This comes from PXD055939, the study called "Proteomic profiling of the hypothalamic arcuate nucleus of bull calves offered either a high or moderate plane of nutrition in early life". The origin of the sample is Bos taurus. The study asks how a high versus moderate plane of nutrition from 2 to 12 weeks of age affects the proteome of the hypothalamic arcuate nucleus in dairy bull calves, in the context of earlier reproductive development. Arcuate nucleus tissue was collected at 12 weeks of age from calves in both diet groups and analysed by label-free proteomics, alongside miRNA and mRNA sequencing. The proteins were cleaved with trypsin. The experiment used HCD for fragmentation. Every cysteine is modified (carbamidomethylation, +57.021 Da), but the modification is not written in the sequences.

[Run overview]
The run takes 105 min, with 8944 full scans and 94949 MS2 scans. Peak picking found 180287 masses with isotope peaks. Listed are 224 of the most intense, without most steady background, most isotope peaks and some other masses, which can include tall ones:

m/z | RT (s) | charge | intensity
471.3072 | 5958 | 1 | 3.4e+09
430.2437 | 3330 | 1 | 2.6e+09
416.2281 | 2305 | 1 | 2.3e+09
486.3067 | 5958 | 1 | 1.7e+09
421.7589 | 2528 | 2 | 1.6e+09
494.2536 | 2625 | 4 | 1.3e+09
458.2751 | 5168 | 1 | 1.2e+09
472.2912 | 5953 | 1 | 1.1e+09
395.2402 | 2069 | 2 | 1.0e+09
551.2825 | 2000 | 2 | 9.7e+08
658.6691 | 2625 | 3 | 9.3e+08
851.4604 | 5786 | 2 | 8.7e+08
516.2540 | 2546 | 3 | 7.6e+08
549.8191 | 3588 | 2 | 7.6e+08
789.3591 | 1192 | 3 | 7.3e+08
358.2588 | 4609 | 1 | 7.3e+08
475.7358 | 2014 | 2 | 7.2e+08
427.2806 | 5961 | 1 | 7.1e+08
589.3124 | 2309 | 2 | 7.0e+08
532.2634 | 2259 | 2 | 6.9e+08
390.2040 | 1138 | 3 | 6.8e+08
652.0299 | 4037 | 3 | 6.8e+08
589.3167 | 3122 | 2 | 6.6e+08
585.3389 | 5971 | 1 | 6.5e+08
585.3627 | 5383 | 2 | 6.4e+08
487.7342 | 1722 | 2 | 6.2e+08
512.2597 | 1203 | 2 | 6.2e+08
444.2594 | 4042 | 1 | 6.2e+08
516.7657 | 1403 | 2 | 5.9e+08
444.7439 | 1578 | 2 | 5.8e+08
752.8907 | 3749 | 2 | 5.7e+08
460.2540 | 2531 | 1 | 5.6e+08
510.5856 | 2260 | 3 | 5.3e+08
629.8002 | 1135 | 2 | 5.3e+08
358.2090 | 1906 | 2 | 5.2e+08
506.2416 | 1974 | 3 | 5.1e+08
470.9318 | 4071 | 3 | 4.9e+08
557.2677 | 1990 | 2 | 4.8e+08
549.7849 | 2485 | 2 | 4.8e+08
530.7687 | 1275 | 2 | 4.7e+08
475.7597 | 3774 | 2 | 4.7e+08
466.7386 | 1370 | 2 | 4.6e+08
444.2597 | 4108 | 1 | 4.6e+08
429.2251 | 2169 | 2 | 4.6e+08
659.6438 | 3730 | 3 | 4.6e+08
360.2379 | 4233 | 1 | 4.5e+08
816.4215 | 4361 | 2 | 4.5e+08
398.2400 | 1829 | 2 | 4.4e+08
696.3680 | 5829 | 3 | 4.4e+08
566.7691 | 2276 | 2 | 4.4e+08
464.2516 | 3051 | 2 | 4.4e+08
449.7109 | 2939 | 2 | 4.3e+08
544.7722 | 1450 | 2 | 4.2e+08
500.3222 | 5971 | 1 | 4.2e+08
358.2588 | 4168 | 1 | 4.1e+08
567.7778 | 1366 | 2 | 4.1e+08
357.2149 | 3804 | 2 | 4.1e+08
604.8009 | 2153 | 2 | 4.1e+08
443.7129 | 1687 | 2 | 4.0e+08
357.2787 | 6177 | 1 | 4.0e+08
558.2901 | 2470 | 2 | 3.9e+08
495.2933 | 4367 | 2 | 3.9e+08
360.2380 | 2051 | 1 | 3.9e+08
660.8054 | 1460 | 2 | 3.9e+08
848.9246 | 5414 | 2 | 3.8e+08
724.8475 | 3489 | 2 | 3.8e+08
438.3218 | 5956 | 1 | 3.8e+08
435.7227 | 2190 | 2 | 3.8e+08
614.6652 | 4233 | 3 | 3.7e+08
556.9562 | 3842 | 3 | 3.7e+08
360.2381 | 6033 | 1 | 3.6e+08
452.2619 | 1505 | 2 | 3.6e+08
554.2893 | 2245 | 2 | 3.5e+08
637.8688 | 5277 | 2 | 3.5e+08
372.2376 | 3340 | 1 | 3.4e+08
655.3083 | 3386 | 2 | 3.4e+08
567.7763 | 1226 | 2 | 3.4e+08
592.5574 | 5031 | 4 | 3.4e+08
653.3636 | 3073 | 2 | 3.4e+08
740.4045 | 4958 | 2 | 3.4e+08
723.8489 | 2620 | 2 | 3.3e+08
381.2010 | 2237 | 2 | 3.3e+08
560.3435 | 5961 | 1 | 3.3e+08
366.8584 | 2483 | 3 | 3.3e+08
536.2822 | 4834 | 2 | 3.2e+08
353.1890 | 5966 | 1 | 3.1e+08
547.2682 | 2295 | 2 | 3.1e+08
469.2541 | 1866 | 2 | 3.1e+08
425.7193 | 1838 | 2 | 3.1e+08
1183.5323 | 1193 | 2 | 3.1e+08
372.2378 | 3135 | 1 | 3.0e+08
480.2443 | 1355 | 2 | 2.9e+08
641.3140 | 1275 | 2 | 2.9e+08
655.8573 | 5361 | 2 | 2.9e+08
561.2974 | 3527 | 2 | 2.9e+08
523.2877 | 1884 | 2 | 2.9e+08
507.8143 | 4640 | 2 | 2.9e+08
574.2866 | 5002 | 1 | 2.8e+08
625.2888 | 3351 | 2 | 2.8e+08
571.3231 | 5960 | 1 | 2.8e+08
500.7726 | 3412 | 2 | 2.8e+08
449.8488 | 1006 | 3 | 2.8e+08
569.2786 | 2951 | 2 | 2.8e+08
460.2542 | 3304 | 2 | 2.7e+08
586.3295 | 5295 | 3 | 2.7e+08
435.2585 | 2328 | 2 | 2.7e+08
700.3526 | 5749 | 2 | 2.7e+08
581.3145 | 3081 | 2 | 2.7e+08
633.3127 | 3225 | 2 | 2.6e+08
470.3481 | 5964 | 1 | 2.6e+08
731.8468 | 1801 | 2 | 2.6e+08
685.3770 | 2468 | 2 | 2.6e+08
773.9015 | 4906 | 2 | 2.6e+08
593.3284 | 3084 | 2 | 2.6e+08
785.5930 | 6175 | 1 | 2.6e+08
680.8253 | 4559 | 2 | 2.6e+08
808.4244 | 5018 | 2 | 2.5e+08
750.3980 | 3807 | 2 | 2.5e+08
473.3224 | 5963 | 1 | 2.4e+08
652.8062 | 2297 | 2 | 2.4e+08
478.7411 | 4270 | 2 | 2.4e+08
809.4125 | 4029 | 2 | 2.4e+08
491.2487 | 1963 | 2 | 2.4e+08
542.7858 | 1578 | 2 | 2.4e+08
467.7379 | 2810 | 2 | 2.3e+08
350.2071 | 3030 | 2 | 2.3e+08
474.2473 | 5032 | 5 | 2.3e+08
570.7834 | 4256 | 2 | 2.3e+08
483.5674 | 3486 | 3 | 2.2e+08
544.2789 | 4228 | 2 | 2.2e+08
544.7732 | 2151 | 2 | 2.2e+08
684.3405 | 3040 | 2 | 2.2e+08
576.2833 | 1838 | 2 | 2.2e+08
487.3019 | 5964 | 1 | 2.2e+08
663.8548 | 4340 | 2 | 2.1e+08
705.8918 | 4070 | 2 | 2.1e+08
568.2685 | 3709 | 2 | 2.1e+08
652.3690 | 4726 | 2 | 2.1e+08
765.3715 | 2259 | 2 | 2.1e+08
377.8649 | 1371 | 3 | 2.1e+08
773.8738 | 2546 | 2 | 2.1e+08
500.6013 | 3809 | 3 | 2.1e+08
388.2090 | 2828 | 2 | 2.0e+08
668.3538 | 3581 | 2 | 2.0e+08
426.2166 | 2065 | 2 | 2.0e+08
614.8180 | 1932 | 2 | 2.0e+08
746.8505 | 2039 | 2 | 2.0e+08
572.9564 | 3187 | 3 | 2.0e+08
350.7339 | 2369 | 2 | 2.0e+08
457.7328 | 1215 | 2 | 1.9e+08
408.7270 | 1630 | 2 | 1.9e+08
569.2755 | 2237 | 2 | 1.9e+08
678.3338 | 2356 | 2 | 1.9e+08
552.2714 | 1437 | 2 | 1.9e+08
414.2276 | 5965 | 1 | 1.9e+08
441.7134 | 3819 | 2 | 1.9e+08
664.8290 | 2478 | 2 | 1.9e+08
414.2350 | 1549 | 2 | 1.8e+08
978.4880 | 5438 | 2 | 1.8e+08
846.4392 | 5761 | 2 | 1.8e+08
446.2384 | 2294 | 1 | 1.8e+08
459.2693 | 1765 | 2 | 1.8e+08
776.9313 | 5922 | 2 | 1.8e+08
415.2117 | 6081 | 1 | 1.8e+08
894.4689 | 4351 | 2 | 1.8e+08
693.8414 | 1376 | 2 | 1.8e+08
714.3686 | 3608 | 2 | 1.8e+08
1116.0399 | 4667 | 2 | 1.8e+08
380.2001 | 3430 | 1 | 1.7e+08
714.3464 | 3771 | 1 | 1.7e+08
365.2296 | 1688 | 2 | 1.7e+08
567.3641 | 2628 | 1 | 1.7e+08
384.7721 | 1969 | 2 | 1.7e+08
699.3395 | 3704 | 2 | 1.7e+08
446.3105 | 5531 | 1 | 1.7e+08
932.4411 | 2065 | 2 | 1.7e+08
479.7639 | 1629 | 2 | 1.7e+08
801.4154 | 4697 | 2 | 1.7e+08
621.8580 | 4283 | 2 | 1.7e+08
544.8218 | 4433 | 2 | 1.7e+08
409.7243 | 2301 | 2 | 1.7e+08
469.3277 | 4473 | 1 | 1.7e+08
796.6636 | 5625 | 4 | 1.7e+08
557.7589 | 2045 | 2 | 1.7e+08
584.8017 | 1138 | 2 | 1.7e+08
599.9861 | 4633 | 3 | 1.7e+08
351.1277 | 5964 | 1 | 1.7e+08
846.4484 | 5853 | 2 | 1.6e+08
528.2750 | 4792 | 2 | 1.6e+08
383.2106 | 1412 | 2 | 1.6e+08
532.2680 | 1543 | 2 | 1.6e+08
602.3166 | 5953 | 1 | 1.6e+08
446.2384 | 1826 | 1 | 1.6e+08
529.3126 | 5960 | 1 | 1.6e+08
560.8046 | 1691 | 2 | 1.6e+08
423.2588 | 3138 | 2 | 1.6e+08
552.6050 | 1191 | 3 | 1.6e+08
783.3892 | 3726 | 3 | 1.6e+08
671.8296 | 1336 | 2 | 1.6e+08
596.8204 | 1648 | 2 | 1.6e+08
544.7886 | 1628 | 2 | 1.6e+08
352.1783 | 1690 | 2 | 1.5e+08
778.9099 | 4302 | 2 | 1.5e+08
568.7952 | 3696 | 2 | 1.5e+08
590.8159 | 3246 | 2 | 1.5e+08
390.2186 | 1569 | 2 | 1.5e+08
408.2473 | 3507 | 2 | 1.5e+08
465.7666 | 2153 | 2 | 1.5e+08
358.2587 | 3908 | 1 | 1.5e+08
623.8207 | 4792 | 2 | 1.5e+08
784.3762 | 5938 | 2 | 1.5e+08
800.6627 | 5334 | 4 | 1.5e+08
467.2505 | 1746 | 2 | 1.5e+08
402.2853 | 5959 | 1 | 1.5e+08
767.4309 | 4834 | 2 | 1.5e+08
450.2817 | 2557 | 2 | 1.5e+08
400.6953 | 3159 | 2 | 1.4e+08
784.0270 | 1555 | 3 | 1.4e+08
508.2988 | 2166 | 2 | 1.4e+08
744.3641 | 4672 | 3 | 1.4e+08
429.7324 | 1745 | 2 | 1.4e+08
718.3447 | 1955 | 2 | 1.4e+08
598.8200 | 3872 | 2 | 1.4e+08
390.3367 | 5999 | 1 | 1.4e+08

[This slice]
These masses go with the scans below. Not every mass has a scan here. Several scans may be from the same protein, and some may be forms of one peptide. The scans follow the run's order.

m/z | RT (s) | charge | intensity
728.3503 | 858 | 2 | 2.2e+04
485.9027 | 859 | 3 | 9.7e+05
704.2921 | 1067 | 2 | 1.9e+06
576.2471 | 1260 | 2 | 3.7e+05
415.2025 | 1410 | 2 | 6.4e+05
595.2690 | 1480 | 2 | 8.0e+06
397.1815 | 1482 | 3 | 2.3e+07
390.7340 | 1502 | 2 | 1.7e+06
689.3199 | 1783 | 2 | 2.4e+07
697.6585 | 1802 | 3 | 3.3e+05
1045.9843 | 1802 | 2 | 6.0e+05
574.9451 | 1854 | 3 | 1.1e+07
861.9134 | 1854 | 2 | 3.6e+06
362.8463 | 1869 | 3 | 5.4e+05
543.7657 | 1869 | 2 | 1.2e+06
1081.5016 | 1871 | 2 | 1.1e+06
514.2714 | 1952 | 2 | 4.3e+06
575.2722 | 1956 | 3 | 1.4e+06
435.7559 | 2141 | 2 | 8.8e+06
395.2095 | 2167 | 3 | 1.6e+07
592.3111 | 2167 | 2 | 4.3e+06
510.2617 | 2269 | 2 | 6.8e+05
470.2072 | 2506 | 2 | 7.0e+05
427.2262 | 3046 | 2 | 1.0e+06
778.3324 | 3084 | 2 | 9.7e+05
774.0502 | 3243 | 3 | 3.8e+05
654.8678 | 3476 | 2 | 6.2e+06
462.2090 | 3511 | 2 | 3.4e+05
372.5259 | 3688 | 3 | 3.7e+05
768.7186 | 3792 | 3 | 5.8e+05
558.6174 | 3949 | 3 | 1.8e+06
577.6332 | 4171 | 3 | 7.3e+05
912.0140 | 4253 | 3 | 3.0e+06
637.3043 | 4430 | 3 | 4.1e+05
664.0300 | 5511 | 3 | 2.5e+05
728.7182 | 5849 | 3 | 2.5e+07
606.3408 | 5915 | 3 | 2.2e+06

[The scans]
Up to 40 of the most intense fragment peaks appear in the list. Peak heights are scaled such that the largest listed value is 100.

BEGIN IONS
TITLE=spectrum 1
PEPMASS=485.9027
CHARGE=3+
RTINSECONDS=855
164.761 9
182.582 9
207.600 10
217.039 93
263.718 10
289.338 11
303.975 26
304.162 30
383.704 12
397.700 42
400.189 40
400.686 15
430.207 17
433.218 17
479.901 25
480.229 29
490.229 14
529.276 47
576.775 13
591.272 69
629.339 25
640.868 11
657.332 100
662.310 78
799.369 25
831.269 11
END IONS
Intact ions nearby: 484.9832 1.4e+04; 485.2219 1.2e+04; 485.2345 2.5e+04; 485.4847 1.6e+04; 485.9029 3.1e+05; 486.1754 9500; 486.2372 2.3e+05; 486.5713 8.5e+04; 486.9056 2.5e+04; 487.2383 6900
Assigned peaks:
ion	m/z
y2 +ER	304.16
y4 +GE	490.23
y5 +T	591.27
y6 +A	662.31
y7 +H	799.37
y7++	400.19
b4	430.21
b5 +V	529.28
b6 +Q	657.33
b7++ +H	397.70
b8++ +A	433.22
b11++ +TGE	576.78
a6	629.34
prec-H2O+++	479.90
prec-NH3+++	480.23
Candidate: RSEGVQHATGEER
Reliability: high

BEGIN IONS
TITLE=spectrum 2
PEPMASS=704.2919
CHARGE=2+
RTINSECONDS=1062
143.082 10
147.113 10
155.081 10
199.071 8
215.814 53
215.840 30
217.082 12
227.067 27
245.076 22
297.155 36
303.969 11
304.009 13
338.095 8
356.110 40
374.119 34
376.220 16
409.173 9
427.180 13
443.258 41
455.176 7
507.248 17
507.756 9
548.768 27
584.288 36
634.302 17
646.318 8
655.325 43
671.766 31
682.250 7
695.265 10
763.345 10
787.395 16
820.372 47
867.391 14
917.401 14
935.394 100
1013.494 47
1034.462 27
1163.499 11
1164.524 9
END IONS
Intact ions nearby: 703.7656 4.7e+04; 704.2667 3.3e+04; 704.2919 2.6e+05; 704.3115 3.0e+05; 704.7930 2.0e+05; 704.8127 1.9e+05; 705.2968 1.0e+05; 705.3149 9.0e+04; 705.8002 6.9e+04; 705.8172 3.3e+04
Assigned peaks:
ion	m/z
y1 +K	147.11
y3 +TQ	376.22
y5 +EE	634.30
y6 +E	763.35
y7 +G	820.37
y8 +D	935.39
y9 +V	1034.46
y10 +E	1163.50
b2 +ED	245.08
b3 +E	374.12
b2-H2O	227.07
b3-H2O	356.11
b4-H2O	455.18
a2	217.08
Candidate: EDEVDGEEETQK
Reliability: high

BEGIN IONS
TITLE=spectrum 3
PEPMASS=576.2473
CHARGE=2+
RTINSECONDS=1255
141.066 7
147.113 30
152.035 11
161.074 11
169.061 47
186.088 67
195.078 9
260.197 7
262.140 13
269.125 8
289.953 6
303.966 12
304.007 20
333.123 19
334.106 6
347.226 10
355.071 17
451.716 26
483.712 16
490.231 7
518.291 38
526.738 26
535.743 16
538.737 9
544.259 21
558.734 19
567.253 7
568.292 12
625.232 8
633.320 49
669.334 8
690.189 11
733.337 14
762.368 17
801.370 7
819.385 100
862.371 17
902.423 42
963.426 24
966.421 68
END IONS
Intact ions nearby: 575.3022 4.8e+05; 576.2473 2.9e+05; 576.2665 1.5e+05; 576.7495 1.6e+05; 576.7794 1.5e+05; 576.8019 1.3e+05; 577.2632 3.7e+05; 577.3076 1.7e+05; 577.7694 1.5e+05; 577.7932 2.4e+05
Assigned peaks:
ion	m/z
y1 +K	147.11
y2 +I	260.20
y3 +S	347.23
y5 +GN	518.29
y6 +D	633.32
y7 +E	762.37
y8 +G	819.39
y9 +M(ox)	966.42
y9++	483.71
b2 +GQ	186.09
b3 +M(ox)	333.12
y8-H2O	801.37
y9-CH4SO	902.42
y9-CH4SO++	451.72
y10-H2O++	538.74
b2-NH3	169.06
b3-CH4SO	269.13
prec-H2O++	567.25
internal-M(ox)GE	334.11
Candidate: GQM(ox)GEDGNSIK
Reliability: fairly high

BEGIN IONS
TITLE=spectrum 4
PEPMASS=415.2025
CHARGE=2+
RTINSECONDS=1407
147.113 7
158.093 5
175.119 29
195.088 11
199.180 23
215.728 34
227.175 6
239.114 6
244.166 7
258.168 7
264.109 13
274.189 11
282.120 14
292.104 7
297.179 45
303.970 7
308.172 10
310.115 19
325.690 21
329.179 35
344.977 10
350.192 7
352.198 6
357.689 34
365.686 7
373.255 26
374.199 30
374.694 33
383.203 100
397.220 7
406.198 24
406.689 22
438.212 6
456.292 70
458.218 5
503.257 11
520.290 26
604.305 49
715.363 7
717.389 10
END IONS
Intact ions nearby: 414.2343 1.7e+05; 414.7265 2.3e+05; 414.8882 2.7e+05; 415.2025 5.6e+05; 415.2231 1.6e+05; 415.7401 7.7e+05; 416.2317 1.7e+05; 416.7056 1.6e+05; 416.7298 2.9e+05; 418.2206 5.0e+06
Assigned peaks:
ion	m/z
y1 +R	175.12
y2 +V	274.19
y3 +V	373.26
y4 +M(ox)	520.29
y5++ +H	329.18
y6++ +G	357.69
b3 +DGH	310.12
y1-NH3	158.09
y4-CH4SO	456.29
y5-CH4SO++	297.18
y6-CH4SO++	325.69
b3-H2O	292.10
a3	282.12
prec-CH4SO++	383.20
prec-H2O++	406.20
prec-NH3++	406.69
Candidate: DGHM(ox)VVR
Reliability: high

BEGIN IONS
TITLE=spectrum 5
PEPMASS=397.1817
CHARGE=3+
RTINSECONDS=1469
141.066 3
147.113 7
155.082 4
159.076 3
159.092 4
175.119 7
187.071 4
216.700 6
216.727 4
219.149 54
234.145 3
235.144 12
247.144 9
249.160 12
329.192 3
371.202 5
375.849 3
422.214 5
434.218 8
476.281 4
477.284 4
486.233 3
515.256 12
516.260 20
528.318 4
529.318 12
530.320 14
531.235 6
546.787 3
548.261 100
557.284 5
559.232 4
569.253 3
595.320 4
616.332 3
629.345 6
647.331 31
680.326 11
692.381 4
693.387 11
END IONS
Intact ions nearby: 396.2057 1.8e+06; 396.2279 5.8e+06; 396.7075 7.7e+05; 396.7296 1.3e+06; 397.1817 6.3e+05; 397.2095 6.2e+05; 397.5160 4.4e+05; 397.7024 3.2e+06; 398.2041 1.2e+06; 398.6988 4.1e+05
Assigned peaks:
ion	m/z
y1 +K	147.11
y2 +S	234.15
y3 +H	371.20
y4 +W	557.28
y8++	486.23
b2-CH4SO	155.08
b6-CH4SO	569.25
prec-CH4SO+++	375.85
imm(W)	159.09
Candidate: AM(ox)GEEVWHSK
Reliability: fairly high

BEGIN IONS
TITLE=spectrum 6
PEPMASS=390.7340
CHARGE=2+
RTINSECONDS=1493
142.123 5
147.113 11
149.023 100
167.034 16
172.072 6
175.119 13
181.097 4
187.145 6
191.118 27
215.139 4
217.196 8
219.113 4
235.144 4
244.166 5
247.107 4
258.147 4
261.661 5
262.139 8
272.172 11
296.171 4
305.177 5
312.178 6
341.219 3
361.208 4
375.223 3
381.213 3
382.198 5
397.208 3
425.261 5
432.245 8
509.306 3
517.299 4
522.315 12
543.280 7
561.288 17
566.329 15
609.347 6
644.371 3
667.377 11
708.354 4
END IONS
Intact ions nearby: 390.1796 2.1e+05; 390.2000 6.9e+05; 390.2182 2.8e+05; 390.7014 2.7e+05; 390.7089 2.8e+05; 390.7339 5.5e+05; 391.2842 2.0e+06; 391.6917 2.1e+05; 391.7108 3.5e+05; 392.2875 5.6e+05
Assigned peaks:
ion	m/z
y1 +K	147.11
y2 +P	244.17
y5 +PPA	509.31
y6 +G	566.33
y7 +T	667.38
b2 +LT	215.14
a2	187.15
Candidate: LTGPPAPK
Reliability: fairly high

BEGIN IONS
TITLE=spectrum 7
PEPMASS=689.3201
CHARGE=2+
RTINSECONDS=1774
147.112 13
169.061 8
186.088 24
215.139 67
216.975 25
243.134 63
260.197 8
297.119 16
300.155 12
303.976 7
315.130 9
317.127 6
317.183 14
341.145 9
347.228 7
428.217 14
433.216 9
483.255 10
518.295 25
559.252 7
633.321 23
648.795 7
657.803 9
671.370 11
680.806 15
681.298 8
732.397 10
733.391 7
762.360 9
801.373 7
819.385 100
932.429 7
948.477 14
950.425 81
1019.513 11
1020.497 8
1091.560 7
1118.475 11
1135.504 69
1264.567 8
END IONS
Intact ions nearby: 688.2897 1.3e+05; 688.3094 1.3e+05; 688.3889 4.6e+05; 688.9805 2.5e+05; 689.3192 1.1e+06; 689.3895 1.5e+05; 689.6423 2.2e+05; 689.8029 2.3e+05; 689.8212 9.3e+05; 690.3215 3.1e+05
Relative to scan 3, the neutral mass is about 226.15 Da heavier. Shared peaks include scan 3's y1, y2, y3, y5, y6, y7 and y8.
Assigned peaks:
ion	m/z
y1 +K	147.11
y2 +I	260.20
y3 +S	347.23
y5 +GN	518.30
y6 +D	633.32
y7 +E	762.36
y8 +G	819.39
y9 +M	950.43
y11 +GQ	1135.50
b2 +LE	243.13
b3 +G	300.16
b4 +Q	428.22
b5 +M	559.25
y8-H2O	801.37
y11-NH3	1118.48
a2	215.14
prec-NH3++	680.81
internal-GQ	186.09
internal-EGQ-H2O	297.12
internal-EGQ	315.13
internal-GQM	317.13
Candidate: LEGQMGEDGNSIK
Reliability: high
Probably mixed in: EASAASESLVSNGR, charge 2, m/z 689.34; its peaks: y4 433.22, y7 732.40, y9 948.48, y10 1019.51

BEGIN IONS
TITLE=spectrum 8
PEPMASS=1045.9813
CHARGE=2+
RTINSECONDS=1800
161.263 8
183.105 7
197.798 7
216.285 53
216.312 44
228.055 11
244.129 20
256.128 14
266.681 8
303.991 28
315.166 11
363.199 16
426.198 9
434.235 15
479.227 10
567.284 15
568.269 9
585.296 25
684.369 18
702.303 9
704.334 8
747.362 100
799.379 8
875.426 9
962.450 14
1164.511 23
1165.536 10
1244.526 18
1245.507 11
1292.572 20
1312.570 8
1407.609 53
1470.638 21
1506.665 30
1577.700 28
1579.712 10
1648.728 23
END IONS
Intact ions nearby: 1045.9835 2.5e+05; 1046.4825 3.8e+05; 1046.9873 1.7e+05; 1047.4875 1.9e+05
Assigned peaks:
ion	m/z
y3 +STR	363.20
y4 +A	434.24
y7 +PSE	747.36
y8 +Q	875.43
y9 +S	962.45
y11 +SD	1164.51
y12 +Q	1292.57
y13 +D	1407.61
y14 +V	1506.67
y15 +A	1577.70
y16 +A	1648.73
b3 +SGV	244.13
b4 +A	315.17
b7 +QAA	585.30
b8 +V	684.37
b5-NH3	426.20
b7-H2O	567.28
b7-NH3	568.27
Candidate: SGVAQAAVDQSDSQPSEASTR
Reliability: high

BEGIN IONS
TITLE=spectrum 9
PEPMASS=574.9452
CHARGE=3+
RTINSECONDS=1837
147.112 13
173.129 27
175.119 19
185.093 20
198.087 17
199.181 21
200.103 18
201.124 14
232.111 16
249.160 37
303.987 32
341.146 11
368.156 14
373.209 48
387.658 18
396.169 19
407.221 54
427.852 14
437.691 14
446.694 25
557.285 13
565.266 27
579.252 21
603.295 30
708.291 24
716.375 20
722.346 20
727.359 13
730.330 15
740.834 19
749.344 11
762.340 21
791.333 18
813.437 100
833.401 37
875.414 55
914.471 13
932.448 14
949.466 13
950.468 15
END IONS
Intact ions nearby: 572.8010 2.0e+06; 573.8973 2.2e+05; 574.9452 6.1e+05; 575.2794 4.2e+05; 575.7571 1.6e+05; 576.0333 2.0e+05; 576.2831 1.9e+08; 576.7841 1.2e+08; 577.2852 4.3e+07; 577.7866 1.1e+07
Assigned peaks:
ion	m/z
y1 +K	147.11
y3 +PE	373.21
y5 +TE	603.30
y6 +L	716.38
y7 +P	813.44
y7++	407.22
y8 +T	914.47
b3 +HTE	368.16
b5 +PN	579.25
b6 +E	708.29
b7-H2O	791.33
b7-H2O++	396.17
b8-H2O++	446.69
internal-EPN	341.15
Candidate: HTEPNETTPLTEPEK
Reliability: high

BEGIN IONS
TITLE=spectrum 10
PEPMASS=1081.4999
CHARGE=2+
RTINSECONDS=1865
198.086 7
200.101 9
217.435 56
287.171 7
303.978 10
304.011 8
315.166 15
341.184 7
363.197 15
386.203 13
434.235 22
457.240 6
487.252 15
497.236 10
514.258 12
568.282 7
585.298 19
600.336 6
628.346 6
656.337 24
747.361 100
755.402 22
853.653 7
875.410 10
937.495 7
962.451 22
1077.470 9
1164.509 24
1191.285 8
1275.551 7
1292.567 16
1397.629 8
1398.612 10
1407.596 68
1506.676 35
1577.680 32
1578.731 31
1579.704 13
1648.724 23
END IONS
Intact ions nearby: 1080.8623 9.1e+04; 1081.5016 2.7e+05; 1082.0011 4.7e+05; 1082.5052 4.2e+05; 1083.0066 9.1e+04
Relative to scan 8, this peptide measures about 71.04 Da heavier. The peaks in common include that scan's y7, y8, y9, y11, y12, y13, y14 and y16. Shifted by that mass: that scan's b3 to 315.17 (b4 here), b4 to 386.20 (b5 here), b7 to 656.34 (b8 here), b8 to 755.40 (b9 here).
Assigned peaks:
ion	m/z
y3 +STR	363.20
y4 +A	434.24
y7 +PSE	747.36
y8 +Q	875.41
y9 +S	962.45
y10 +D	1077.47
y11 +S	1164.51
y12 +Q	1292.57
y13 +D	1407.60
y14 +V	1506.68
y16 +AA	1648.72
b4	315.17
b5 +A	386.20
b6 +Q	514.26
b7 +A	585.30
b8 +A	656.34
b9 +V	755.40
y12-NH3	1275.55
b3-H2O	198.09
b6-NH3	497.24
b15-H2O	1397.63
b15-NH3	1398.61
a4	287.17
internal-AQ	200.10
Candidate: ASGVAQAAVDQSDSQPSEASTR
Reliability: high

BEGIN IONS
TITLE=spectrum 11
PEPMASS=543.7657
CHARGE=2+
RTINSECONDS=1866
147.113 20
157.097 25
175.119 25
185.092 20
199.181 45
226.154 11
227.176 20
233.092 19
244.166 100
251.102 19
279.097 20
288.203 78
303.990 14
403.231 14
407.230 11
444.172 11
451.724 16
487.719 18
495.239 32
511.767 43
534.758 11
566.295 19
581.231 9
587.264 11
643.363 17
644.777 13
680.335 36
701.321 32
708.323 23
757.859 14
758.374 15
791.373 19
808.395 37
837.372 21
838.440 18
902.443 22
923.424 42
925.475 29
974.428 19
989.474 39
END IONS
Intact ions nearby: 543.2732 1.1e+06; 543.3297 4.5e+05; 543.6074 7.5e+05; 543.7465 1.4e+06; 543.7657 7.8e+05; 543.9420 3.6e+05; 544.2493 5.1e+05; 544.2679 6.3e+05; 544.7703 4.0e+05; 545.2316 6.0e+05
Assigned peaks:
ion	m/z
y1 +K	147.11
y3 +M(ox)L	407.23
y5 +HV	643.36
y8 +GSD	902.44
y8++	451.72
y9 +S	989.47
y9++	495.24
b2 +PS	185.09
b5 +GSD	444.17
b6 +H	581.23
y8-CH4SO	838.44
y9-CH4SO	925.48
a2	157.10
prec-CH4SO++	511.77
prec-H2O++	534.76
Candidate: PSGSDHVM(ox)LK
Reliability: high

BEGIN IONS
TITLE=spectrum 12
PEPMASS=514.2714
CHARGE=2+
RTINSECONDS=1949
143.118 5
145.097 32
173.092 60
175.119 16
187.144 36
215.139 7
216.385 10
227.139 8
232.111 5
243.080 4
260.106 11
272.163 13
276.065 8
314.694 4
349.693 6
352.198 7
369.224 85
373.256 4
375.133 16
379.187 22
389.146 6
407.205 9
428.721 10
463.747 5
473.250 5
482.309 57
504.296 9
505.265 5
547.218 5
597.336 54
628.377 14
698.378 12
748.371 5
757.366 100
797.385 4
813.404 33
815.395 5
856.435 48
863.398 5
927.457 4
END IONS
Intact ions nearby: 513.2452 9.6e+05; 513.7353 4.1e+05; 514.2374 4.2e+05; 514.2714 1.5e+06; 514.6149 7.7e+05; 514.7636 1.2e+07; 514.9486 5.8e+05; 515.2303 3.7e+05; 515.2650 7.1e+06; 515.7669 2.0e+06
Assigned peaks:
ion	m/z
y1 +R	175.12
y3 +VV	373.26
y4 +M	504.30
y6 +GH	698.38
y6++	349.69
y7 +D	813.40
y7++	407.21
y8++ +L	463.75
b2 +TL	215.14
a2	187.14
prec-H2O++	505.27
Candidate: TLDGHMVVR
Reliability: fairly high
Probably mixed in: TAVCDIPPR, charge 2, m/z 514.76; its peaks: b2 173.09, b3 272.16, y3 369.22, y4 482.31, b5 547.22, y5 597.34, y6 757.37, y7 856.44

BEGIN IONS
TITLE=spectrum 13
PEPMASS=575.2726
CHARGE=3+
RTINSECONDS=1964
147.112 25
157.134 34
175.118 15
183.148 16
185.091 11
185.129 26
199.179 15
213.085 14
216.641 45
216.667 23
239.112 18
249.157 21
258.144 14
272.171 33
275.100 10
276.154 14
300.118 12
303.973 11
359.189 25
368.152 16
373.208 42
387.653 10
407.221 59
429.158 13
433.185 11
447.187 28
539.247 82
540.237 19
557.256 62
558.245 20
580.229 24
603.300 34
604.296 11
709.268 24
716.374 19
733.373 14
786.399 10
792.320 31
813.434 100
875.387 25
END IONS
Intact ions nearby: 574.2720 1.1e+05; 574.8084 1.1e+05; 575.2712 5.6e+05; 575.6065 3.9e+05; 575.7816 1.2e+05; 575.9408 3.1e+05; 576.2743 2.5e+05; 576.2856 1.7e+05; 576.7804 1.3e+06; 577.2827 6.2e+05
Compared with scan 9, this peptide measures about 0.98 Da heavier. The peaks in common include that scan's b3, y1, y3, y5, y6, y7 and y7++. Moved by the same mass: scan 9's b5 to 580.23, b6 to 709.27.
Assigned peaks:
ion	m/z
y1 +K	147.11
y2 +E	276.15
y3 +P	373.21
y5 +TE	603.30
y6 +L	716.37
y7 +P	813.43
y7++	407.22
b2 +HT	239.11
b3 +E	368.15
b5 +PN(deam)	580.23
b6 +E	709.27
y2-H2O	258.14
b7-H2O	792.32
b8-H2O++	447.19
internal-PN(deam)-CO	185.09
internal-PN(deam)	213.09
Candidate: HTEPN(deam)ETTPLTEPEK
Reliability: high

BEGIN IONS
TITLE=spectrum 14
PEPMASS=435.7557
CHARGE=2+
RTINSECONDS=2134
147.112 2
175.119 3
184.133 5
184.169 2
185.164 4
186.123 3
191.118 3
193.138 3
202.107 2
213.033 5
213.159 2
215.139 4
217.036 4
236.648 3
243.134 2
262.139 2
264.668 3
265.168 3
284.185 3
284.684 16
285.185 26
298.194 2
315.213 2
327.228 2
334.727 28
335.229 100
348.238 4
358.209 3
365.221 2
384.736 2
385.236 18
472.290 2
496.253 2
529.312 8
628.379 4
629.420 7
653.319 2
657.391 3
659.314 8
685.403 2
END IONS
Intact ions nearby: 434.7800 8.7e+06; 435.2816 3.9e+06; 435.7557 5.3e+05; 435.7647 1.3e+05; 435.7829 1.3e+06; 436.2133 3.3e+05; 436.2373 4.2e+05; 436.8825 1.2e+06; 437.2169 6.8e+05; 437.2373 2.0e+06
Assigned peaks:
ion	m/z
y1 +R	175.12
y4 +PVT	472.29
y4++	236.65
y5 +G	529.31
y6 +V	628.38
b2 +EL	243.13
y3-NH3	358.21
a2	215.14
Candidate: ELVGPVTR
Reliability: fairly high

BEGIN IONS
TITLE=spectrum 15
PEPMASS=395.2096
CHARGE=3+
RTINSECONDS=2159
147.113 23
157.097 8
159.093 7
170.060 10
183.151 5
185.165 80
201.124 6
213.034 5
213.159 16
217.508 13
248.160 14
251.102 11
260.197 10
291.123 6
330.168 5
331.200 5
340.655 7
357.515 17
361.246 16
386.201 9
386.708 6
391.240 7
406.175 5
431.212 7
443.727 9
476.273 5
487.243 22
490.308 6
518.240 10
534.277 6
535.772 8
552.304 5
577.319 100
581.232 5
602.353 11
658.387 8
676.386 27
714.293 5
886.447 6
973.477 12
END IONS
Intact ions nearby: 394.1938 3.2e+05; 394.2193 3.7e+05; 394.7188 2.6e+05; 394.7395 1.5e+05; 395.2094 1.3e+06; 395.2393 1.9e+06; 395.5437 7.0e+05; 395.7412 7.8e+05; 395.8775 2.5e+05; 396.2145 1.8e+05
Assigned peaks:
ion	m/z
y1 +K	147.11
y2 +L	260.20
y3 +M	391.24
y4 +V	490.31
y8	886.45
y8++	443.73
y9 +S	973.48
y9++	487.24
y10++ +P	535.77
y10+++	357.52
a2	183.15
internal-PSGSDH	581.23
Candidate: LPSGSDHVMLK
Reliability: high

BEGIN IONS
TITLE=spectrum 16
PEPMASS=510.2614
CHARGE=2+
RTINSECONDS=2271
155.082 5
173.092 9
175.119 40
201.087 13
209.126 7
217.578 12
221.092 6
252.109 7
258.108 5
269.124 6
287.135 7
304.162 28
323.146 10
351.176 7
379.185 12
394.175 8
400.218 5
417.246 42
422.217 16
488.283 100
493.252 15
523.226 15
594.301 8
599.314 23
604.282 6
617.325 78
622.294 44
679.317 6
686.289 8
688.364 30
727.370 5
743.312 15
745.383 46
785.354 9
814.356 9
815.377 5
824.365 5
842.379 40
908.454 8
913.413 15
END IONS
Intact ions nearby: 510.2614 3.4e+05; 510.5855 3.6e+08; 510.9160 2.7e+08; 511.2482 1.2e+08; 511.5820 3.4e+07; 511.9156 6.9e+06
Assigned peaks: no ion series assigned
Candidate: no peptide assigned
Part of the spectrum fits: VGGHAAEYGAEALER, charge 3, m/z 510.58; its peaks: y1 175.12, y2 304.16, b4 351.18, y3 417.25, b5 422.22, y4 488.28, b6 493.25, y5 617.33, b7 622.29, y6 688.36, y7 745.38, b8 785.35, b9 842.38, y8 908.45, b10 913.41

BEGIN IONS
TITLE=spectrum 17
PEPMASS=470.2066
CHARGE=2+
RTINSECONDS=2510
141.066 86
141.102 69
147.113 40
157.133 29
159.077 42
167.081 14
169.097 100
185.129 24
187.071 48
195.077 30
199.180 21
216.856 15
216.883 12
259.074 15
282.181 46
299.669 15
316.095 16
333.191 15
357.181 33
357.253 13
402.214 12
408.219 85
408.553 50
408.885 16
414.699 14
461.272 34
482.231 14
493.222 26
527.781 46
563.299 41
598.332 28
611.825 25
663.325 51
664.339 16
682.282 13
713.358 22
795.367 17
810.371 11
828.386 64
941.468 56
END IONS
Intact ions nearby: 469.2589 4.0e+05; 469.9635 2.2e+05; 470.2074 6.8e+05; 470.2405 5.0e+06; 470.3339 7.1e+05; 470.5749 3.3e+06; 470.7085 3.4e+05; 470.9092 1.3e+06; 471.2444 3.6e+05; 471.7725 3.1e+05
Assigned peaks:
ion	m/z
y1 +K	147.11
y2 +W	333.19
y3 +C	493.22
y5 +GL	663.33
y6 +M(ox)	810.37
b2-H2O	259.07
b3-H2O	316.10
Candidate: EM(ox)GLCWK
Reliability: fairly high

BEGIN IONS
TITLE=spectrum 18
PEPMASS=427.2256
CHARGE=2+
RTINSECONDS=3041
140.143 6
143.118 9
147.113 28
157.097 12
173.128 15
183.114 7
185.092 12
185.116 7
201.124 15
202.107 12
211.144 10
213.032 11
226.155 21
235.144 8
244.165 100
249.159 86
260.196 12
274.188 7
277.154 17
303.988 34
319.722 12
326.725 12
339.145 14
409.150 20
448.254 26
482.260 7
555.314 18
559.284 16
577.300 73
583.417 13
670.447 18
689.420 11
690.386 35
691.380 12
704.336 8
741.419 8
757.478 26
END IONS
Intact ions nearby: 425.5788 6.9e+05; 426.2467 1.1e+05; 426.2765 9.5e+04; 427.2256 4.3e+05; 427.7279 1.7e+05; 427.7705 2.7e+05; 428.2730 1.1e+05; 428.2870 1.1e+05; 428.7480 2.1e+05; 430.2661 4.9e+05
Assigned peaks:
ion	m/z
y1 +K	147.11
y2 +P	244.17
y4 +GF	448.25
y5 +E	577.30
y6 +L	690.39
b2 +YL	277.15
y2-H2O	226.16
y5-H2O	559.28
a2	249.16
Candidate: YLEGFPK
Reliability: high

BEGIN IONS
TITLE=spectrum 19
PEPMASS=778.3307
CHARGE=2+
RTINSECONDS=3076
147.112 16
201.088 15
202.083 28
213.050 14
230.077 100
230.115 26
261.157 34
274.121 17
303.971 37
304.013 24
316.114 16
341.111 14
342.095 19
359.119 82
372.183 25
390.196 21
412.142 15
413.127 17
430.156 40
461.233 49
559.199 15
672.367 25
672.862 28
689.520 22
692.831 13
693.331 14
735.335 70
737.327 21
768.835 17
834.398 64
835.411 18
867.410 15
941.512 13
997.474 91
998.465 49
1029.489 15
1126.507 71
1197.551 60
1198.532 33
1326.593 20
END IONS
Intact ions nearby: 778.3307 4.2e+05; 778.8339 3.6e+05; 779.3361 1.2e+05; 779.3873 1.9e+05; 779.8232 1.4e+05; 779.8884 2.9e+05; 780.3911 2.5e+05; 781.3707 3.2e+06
Assigned peaks: no ion series assigned
Candidate: unassigned

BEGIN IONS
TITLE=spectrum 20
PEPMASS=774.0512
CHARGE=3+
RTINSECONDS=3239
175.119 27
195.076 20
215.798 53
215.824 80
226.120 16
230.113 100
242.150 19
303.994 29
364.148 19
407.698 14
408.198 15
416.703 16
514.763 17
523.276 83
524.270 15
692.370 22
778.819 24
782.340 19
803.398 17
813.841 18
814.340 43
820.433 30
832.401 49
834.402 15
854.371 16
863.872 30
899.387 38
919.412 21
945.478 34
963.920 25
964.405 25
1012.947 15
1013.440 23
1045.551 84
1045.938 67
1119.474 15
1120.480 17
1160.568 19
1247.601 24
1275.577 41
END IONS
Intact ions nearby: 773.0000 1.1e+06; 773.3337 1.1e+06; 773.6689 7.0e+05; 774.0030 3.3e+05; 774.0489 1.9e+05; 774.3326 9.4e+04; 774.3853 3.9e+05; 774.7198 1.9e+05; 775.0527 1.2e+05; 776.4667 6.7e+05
Assigned peaks:
ion	m/z
y1 +R	175.12
y5	692.37
y6 +Q	820.43
y8 +PQ	1045.55
y8++	523.28
y10 +SD	1247.60
b7	832.40
b7++	416.70
b8 +L	945.48
b10 +QS	1160.57
b11 +D	1275.58
y6-NH3	803.40
y8-NH3++	514.76
b7-H2O++	407.70
b7-H2O++ 13C	408.20
Candidate: IRENM(ox)TALQSDPQQQELFR
Reliability: fairly high

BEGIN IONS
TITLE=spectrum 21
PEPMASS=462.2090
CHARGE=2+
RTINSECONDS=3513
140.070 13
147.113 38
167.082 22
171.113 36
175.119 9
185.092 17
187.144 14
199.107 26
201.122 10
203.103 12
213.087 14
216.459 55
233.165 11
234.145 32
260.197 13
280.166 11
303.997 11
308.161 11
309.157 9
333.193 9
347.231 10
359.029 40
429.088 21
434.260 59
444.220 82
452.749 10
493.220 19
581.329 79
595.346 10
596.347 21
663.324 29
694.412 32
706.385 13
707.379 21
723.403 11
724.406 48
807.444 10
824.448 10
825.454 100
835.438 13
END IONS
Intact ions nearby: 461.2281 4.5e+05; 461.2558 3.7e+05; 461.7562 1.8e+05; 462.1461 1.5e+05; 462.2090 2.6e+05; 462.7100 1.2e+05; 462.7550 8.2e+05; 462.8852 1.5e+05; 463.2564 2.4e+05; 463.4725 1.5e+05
Compared with scan 17, the neutral mass is about 16.00 Da lighter. The peaks in common include scan 17's y1, y2, y3 and y5.
Assigned peaks:
ion	m/z
y1 +K	147.11
y2 +W	333.19
y3 +C	493.22
y5 +GL	663.32
Candidate: EMGLCWK
Reliability: fairly high

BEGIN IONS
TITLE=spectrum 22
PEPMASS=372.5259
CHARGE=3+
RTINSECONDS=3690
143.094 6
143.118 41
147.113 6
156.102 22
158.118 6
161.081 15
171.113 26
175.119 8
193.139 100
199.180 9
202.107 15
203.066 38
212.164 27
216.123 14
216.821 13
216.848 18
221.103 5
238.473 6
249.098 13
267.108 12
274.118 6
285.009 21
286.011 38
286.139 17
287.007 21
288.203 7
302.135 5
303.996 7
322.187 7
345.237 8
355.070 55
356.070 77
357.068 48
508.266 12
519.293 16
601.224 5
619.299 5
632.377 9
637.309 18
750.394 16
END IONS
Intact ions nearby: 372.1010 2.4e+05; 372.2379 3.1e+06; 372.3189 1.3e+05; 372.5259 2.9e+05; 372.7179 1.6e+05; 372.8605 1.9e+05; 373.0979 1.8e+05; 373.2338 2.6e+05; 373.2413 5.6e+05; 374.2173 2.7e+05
Assigned peaks:
ion	m/z
y1 +R	175.12
y2 +F	322.19
y3 +W	508.27
y4 +E	637.31
y5 +I	750.39
y4-H2O	619.30
Candidate: VEHIEWFR
Reliability: fairly high

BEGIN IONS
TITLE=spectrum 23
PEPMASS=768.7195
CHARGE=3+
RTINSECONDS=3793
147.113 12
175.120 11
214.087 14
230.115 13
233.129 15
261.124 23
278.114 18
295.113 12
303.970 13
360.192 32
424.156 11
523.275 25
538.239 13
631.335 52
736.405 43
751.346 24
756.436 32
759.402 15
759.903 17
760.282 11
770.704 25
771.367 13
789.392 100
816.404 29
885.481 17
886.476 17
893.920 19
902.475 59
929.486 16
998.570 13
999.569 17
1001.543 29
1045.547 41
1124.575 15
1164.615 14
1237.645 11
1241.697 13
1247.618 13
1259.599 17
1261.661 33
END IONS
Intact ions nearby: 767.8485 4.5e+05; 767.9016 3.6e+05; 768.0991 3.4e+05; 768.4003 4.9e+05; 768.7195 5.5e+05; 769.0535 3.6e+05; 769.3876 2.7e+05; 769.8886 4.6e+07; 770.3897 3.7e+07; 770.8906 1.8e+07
Compared with scan 20, this peptide measures about 16.00 Da lighter. The peaks in common include scan 20's y1, y8, y8++ and y10. Shifted by that mass: that scan's b7 to 816.40, b8 to 929.49, b11 to 1259.60.
Assigned peaks:
ion	m/z
y1 +R	175.12
y8	1045.55
y8++	523.28
y10 +SD	1247.62
b7	816.40
b8 +L	929.49
b11 +QSD	1259.60
Candidate: IRENMTALQSDPQQQELFR
Reliability: fairly high

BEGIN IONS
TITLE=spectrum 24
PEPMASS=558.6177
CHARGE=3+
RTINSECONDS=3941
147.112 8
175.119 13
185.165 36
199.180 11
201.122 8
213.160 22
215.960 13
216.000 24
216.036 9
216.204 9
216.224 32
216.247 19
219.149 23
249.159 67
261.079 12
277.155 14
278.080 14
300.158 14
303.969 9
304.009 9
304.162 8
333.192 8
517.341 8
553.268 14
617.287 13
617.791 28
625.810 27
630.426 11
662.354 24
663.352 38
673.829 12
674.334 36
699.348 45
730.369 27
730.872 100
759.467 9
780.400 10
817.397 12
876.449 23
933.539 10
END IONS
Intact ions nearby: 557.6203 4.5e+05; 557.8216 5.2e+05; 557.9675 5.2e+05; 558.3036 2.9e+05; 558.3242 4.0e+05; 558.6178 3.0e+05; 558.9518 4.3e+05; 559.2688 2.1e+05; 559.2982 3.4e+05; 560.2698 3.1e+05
Assigned peaks:
ion	m/z
y1 +K	147.11
y4 +TIR	517.34
y5 +L	630.43
y6 +E	759.47
y8 +SS	933.54
y11++ +SDD	625.81
y12++ +F	699.35
b2 +YL	277.16
a2	249.16
Candidate: YLFSDDSSELTIRK
Reliability: high

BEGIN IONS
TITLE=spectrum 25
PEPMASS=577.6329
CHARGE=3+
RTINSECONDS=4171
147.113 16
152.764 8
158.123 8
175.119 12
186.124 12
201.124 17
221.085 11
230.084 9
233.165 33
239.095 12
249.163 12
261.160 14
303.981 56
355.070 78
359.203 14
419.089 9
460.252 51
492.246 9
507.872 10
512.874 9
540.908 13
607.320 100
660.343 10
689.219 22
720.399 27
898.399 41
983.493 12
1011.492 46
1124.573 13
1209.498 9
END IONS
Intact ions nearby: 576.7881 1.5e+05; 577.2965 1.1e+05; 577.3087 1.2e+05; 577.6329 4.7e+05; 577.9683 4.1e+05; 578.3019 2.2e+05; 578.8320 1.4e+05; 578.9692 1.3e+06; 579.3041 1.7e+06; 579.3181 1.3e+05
Assigned peaks:
ion	m/z
y1 +R	175.12
y3 +SP	359.20
y4 +T	460.25
y5 +F	607.32
y6 +I	720.40
b2 +LS	201.12
b9	898.40
b10 +L	1011.49
b11 +I	1124.57
a10	983.49
internal-IF-CO	233.17
internal-IF	261.16
Candidate: LSHPEGYGGLIFTSPR
Reliability: fairly high

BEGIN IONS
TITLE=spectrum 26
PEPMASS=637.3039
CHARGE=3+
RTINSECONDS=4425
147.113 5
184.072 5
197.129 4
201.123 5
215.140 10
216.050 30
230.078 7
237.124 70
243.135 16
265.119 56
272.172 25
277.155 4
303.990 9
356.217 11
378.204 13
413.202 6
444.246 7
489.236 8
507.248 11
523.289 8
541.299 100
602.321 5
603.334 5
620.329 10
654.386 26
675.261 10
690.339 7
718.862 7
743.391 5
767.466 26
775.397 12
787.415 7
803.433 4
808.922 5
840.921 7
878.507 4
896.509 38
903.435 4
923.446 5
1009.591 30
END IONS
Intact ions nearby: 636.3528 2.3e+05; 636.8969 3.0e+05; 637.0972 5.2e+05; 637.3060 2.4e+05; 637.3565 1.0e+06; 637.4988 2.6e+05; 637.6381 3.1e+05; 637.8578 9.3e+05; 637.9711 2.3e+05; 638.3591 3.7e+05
Assigned peaks:
ion	m/z
y1 +K	147.11
y8	923.45
y12++	718.86
y13++ +L	775.40
y14++ +M	840.92
b2 +ND	230.08
y14-CH4SO++	808.92
Candidate: NDMLERVEETTM(ox)QGLK
Reliability: fairly high
Probably mixed in: TYIELLPPAEK, charge 2, m/z 637.36; its peaks: b2 265.12, b3 378.20, y4 444.25, b4 507.25, y5 541.30, b5 620.33, y6 654.39, y7 767.47, y8 896.51, y9 1009.59

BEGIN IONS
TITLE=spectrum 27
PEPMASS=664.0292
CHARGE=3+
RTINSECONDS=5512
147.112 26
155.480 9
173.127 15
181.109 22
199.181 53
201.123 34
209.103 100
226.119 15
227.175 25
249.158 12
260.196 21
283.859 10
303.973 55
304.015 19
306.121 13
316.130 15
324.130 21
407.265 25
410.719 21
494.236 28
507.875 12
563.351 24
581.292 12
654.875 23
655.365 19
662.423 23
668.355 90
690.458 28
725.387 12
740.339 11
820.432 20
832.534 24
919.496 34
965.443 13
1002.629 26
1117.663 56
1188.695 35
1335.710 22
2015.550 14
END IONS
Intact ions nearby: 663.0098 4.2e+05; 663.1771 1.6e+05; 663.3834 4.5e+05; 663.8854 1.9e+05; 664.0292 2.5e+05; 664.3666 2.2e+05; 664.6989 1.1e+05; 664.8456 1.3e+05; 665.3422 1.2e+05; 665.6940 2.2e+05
Assigned peaks:
ion	m/z
y1 +K	147.11
y2 +I	260.20
y12++	668.36
b2 +LI	227.18
b11	1335.71
a2	199.18
Candidate: LIEWLPQNDLLGHSNIK
Reliability: fairly high
Probably mixed in: HADGIAVVGVFLK, charge 2, m/z 663.38; its peaks: b2 209.10, b3 324.13, y3 407.27, b5 494.24, y5 563.35, y6 662.42, b9 820.43, b10 919.50, y10 1002.63, y11 1117.66, y12 1188.70

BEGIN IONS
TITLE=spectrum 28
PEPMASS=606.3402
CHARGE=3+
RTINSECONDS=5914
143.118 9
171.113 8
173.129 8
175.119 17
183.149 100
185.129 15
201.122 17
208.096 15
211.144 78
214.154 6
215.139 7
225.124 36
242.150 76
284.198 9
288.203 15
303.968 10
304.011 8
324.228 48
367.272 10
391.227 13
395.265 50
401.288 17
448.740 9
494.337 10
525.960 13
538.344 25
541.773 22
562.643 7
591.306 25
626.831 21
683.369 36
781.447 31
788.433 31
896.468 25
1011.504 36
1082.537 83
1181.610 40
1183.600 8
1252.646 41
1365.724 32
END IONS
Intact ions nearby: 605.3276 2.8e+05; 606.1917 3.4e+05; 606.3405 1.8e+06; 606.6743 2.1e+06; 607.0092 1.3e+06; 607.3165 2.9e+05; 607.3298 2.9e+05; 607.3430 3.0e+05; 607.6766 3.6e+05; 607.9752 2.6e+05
Assigned peaks:
ion	m/z
y1 +R	175.12
y2 +L	288.20
y3 +I	401.29
y4 +H	538.34
y6 +GW	781.45
y6++	391.23
y7 +D	896.47
y7++	448.74
y8 +D	1011.50
y9 +A	1082.54
y9++	541.77
y10 +V	1181.61
y10++	591.31
y11 +A	1252.65
y11++	626.83
y12 +L	1365.72
y12++	683.37
y14++ +PI	788.43
y14+++	525.96
b2 +IQ	242.15
b2-NH3	225.12
a2	214.15
internal-AV-CO	143.12
internal-AV	171.11
internal-PI-CO	183.15
internal-LA	185.13
internal-PI	211.14
internal-LAV	284.20
internal-PIL	324.23
internal-PILA	395.27
internal-PILAV	494.34
Candidate: IQPILAVADDGWHILR
Reliability: high

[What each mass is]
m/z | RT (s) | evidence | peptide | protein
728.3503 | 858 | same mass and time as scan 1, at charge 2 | RSEGVQHATGEER | CFDP2
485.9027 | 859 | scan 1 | RSEGVQHATGEER | CFDP2
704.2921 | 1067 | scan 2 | EDEVDGEEETQK | CFDP2 (or a close relative)
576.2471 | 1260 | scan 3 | GQM(ox)GEDGNSIK | NCAM1
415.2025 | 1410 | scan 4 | DGHM(ox)VVR | NCAM1
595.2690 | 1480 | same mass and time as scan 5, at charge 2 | AM(ox)GEEVWHSK | NCAM1
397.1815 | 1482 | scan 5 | AM(ox)GEEVWHSK | NCAM1
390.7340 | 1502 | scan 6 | LTGPPAPK | PGP
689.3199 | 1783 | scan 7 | LEGQMGEDGNSIK | NCAM1
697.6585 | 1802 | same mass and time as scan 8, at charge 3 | SGVAQAAVDQSDSQPSEASTR | ACADVL
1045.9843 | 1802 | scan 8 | SGVAQAAVDQSDSQPSEASTR | ACADVL
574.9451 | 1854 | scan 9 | HTEPNETTPLTEPEK | NCAM1
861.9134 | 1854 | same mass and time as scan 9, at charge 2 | HTEPNETTPLTEPEK | NCAM1
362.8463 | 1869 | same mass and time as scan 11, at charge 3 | PSGSDHVM(ox)LK | NCAM1
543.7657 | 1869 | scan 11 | PSGSDHVM(ox)LK | NCAM1
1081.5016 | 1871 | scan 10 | ASGVAQAAVDQSDSQPSEASTR | ACADVL
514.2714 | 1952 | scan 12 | TLDGHMVVR | NCAM1
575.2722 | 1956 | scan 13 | HTEPN(deam)ETTPLTEPEK | NCAM1
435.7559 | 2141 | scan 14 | ELVGPVTR | ACADVL
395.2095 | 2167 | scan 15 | LPSGSDHVMLK | NCAM1
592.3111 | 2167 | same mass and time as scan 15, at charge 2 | LPSGSDHVMLK | NCAM1
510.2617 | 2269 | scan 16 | unassigned | -
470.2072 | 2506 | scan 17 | EM(ox)GLCWK | CMAS
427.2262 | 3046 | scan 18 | YLEGFPK | MRPS31
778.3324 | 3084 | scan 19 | unassigned | -
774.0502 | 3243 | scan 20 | IRENM(ox)TALQSDPQQQELFR | ACADVL
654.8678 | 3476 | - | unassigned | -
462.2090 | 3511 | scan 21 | EMGLCWK | CMAS
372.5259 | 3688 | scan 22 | VEHIEWFR | MRPS31
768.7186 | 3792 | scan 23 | IRENMTALQSDPQQQELFR | ACADVL
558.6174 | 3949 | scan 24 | YLFSDDSSELTIRK | NCAM1
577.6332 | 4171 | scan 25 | LSHPEGYGGLIFTSPR | UROS
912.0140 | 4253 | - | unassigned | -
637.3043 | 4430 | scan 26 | NDMLERVEETTM(ox)QGLK | ACADVL
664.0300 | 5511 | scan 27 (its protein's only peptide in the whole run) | LIEWLPQNDLLGHSNIK | UGT8 (rests on one peptide)
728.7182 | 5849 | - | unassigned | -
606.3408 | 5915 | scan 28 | IQPILAVADDGWHILR | ENPP5

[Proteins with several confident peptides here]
- Scans 1 and 2: 2 peptides of Craniofacial development protein 2 (CFDP2, O02751). These scans cover residues 35-46 and 192-204 of its 592 residues. 1 of the peptides could also come from a close relative.
- Scans 3, 4, 5, 7, 9, 11, 12, 13, 15 and 24: 9 peptides of Neural cell adhesion molecule 1 (NCAM1, P31836). These scans cover residues 262-275, 363-371, 548-557, 615-627, 660-670 and 804-818 of its 853 residues.
- Scans 8, 10, 14, 20, 23 and 26: 5 peptides of Very long-chain specific acyl-CoA dehydrogenase, mitochondrial (ACADVL, P48818). These scans cover residues 41-62, 104-111, 122-137 and 614-632 of its 655 residues.
- Scans 18 and 22: 2 peptides of Small ribosomal subunit protein mS31 (MRPS31, P82925). These scans cover residues 328-334 and 361-368 of its 386 residues.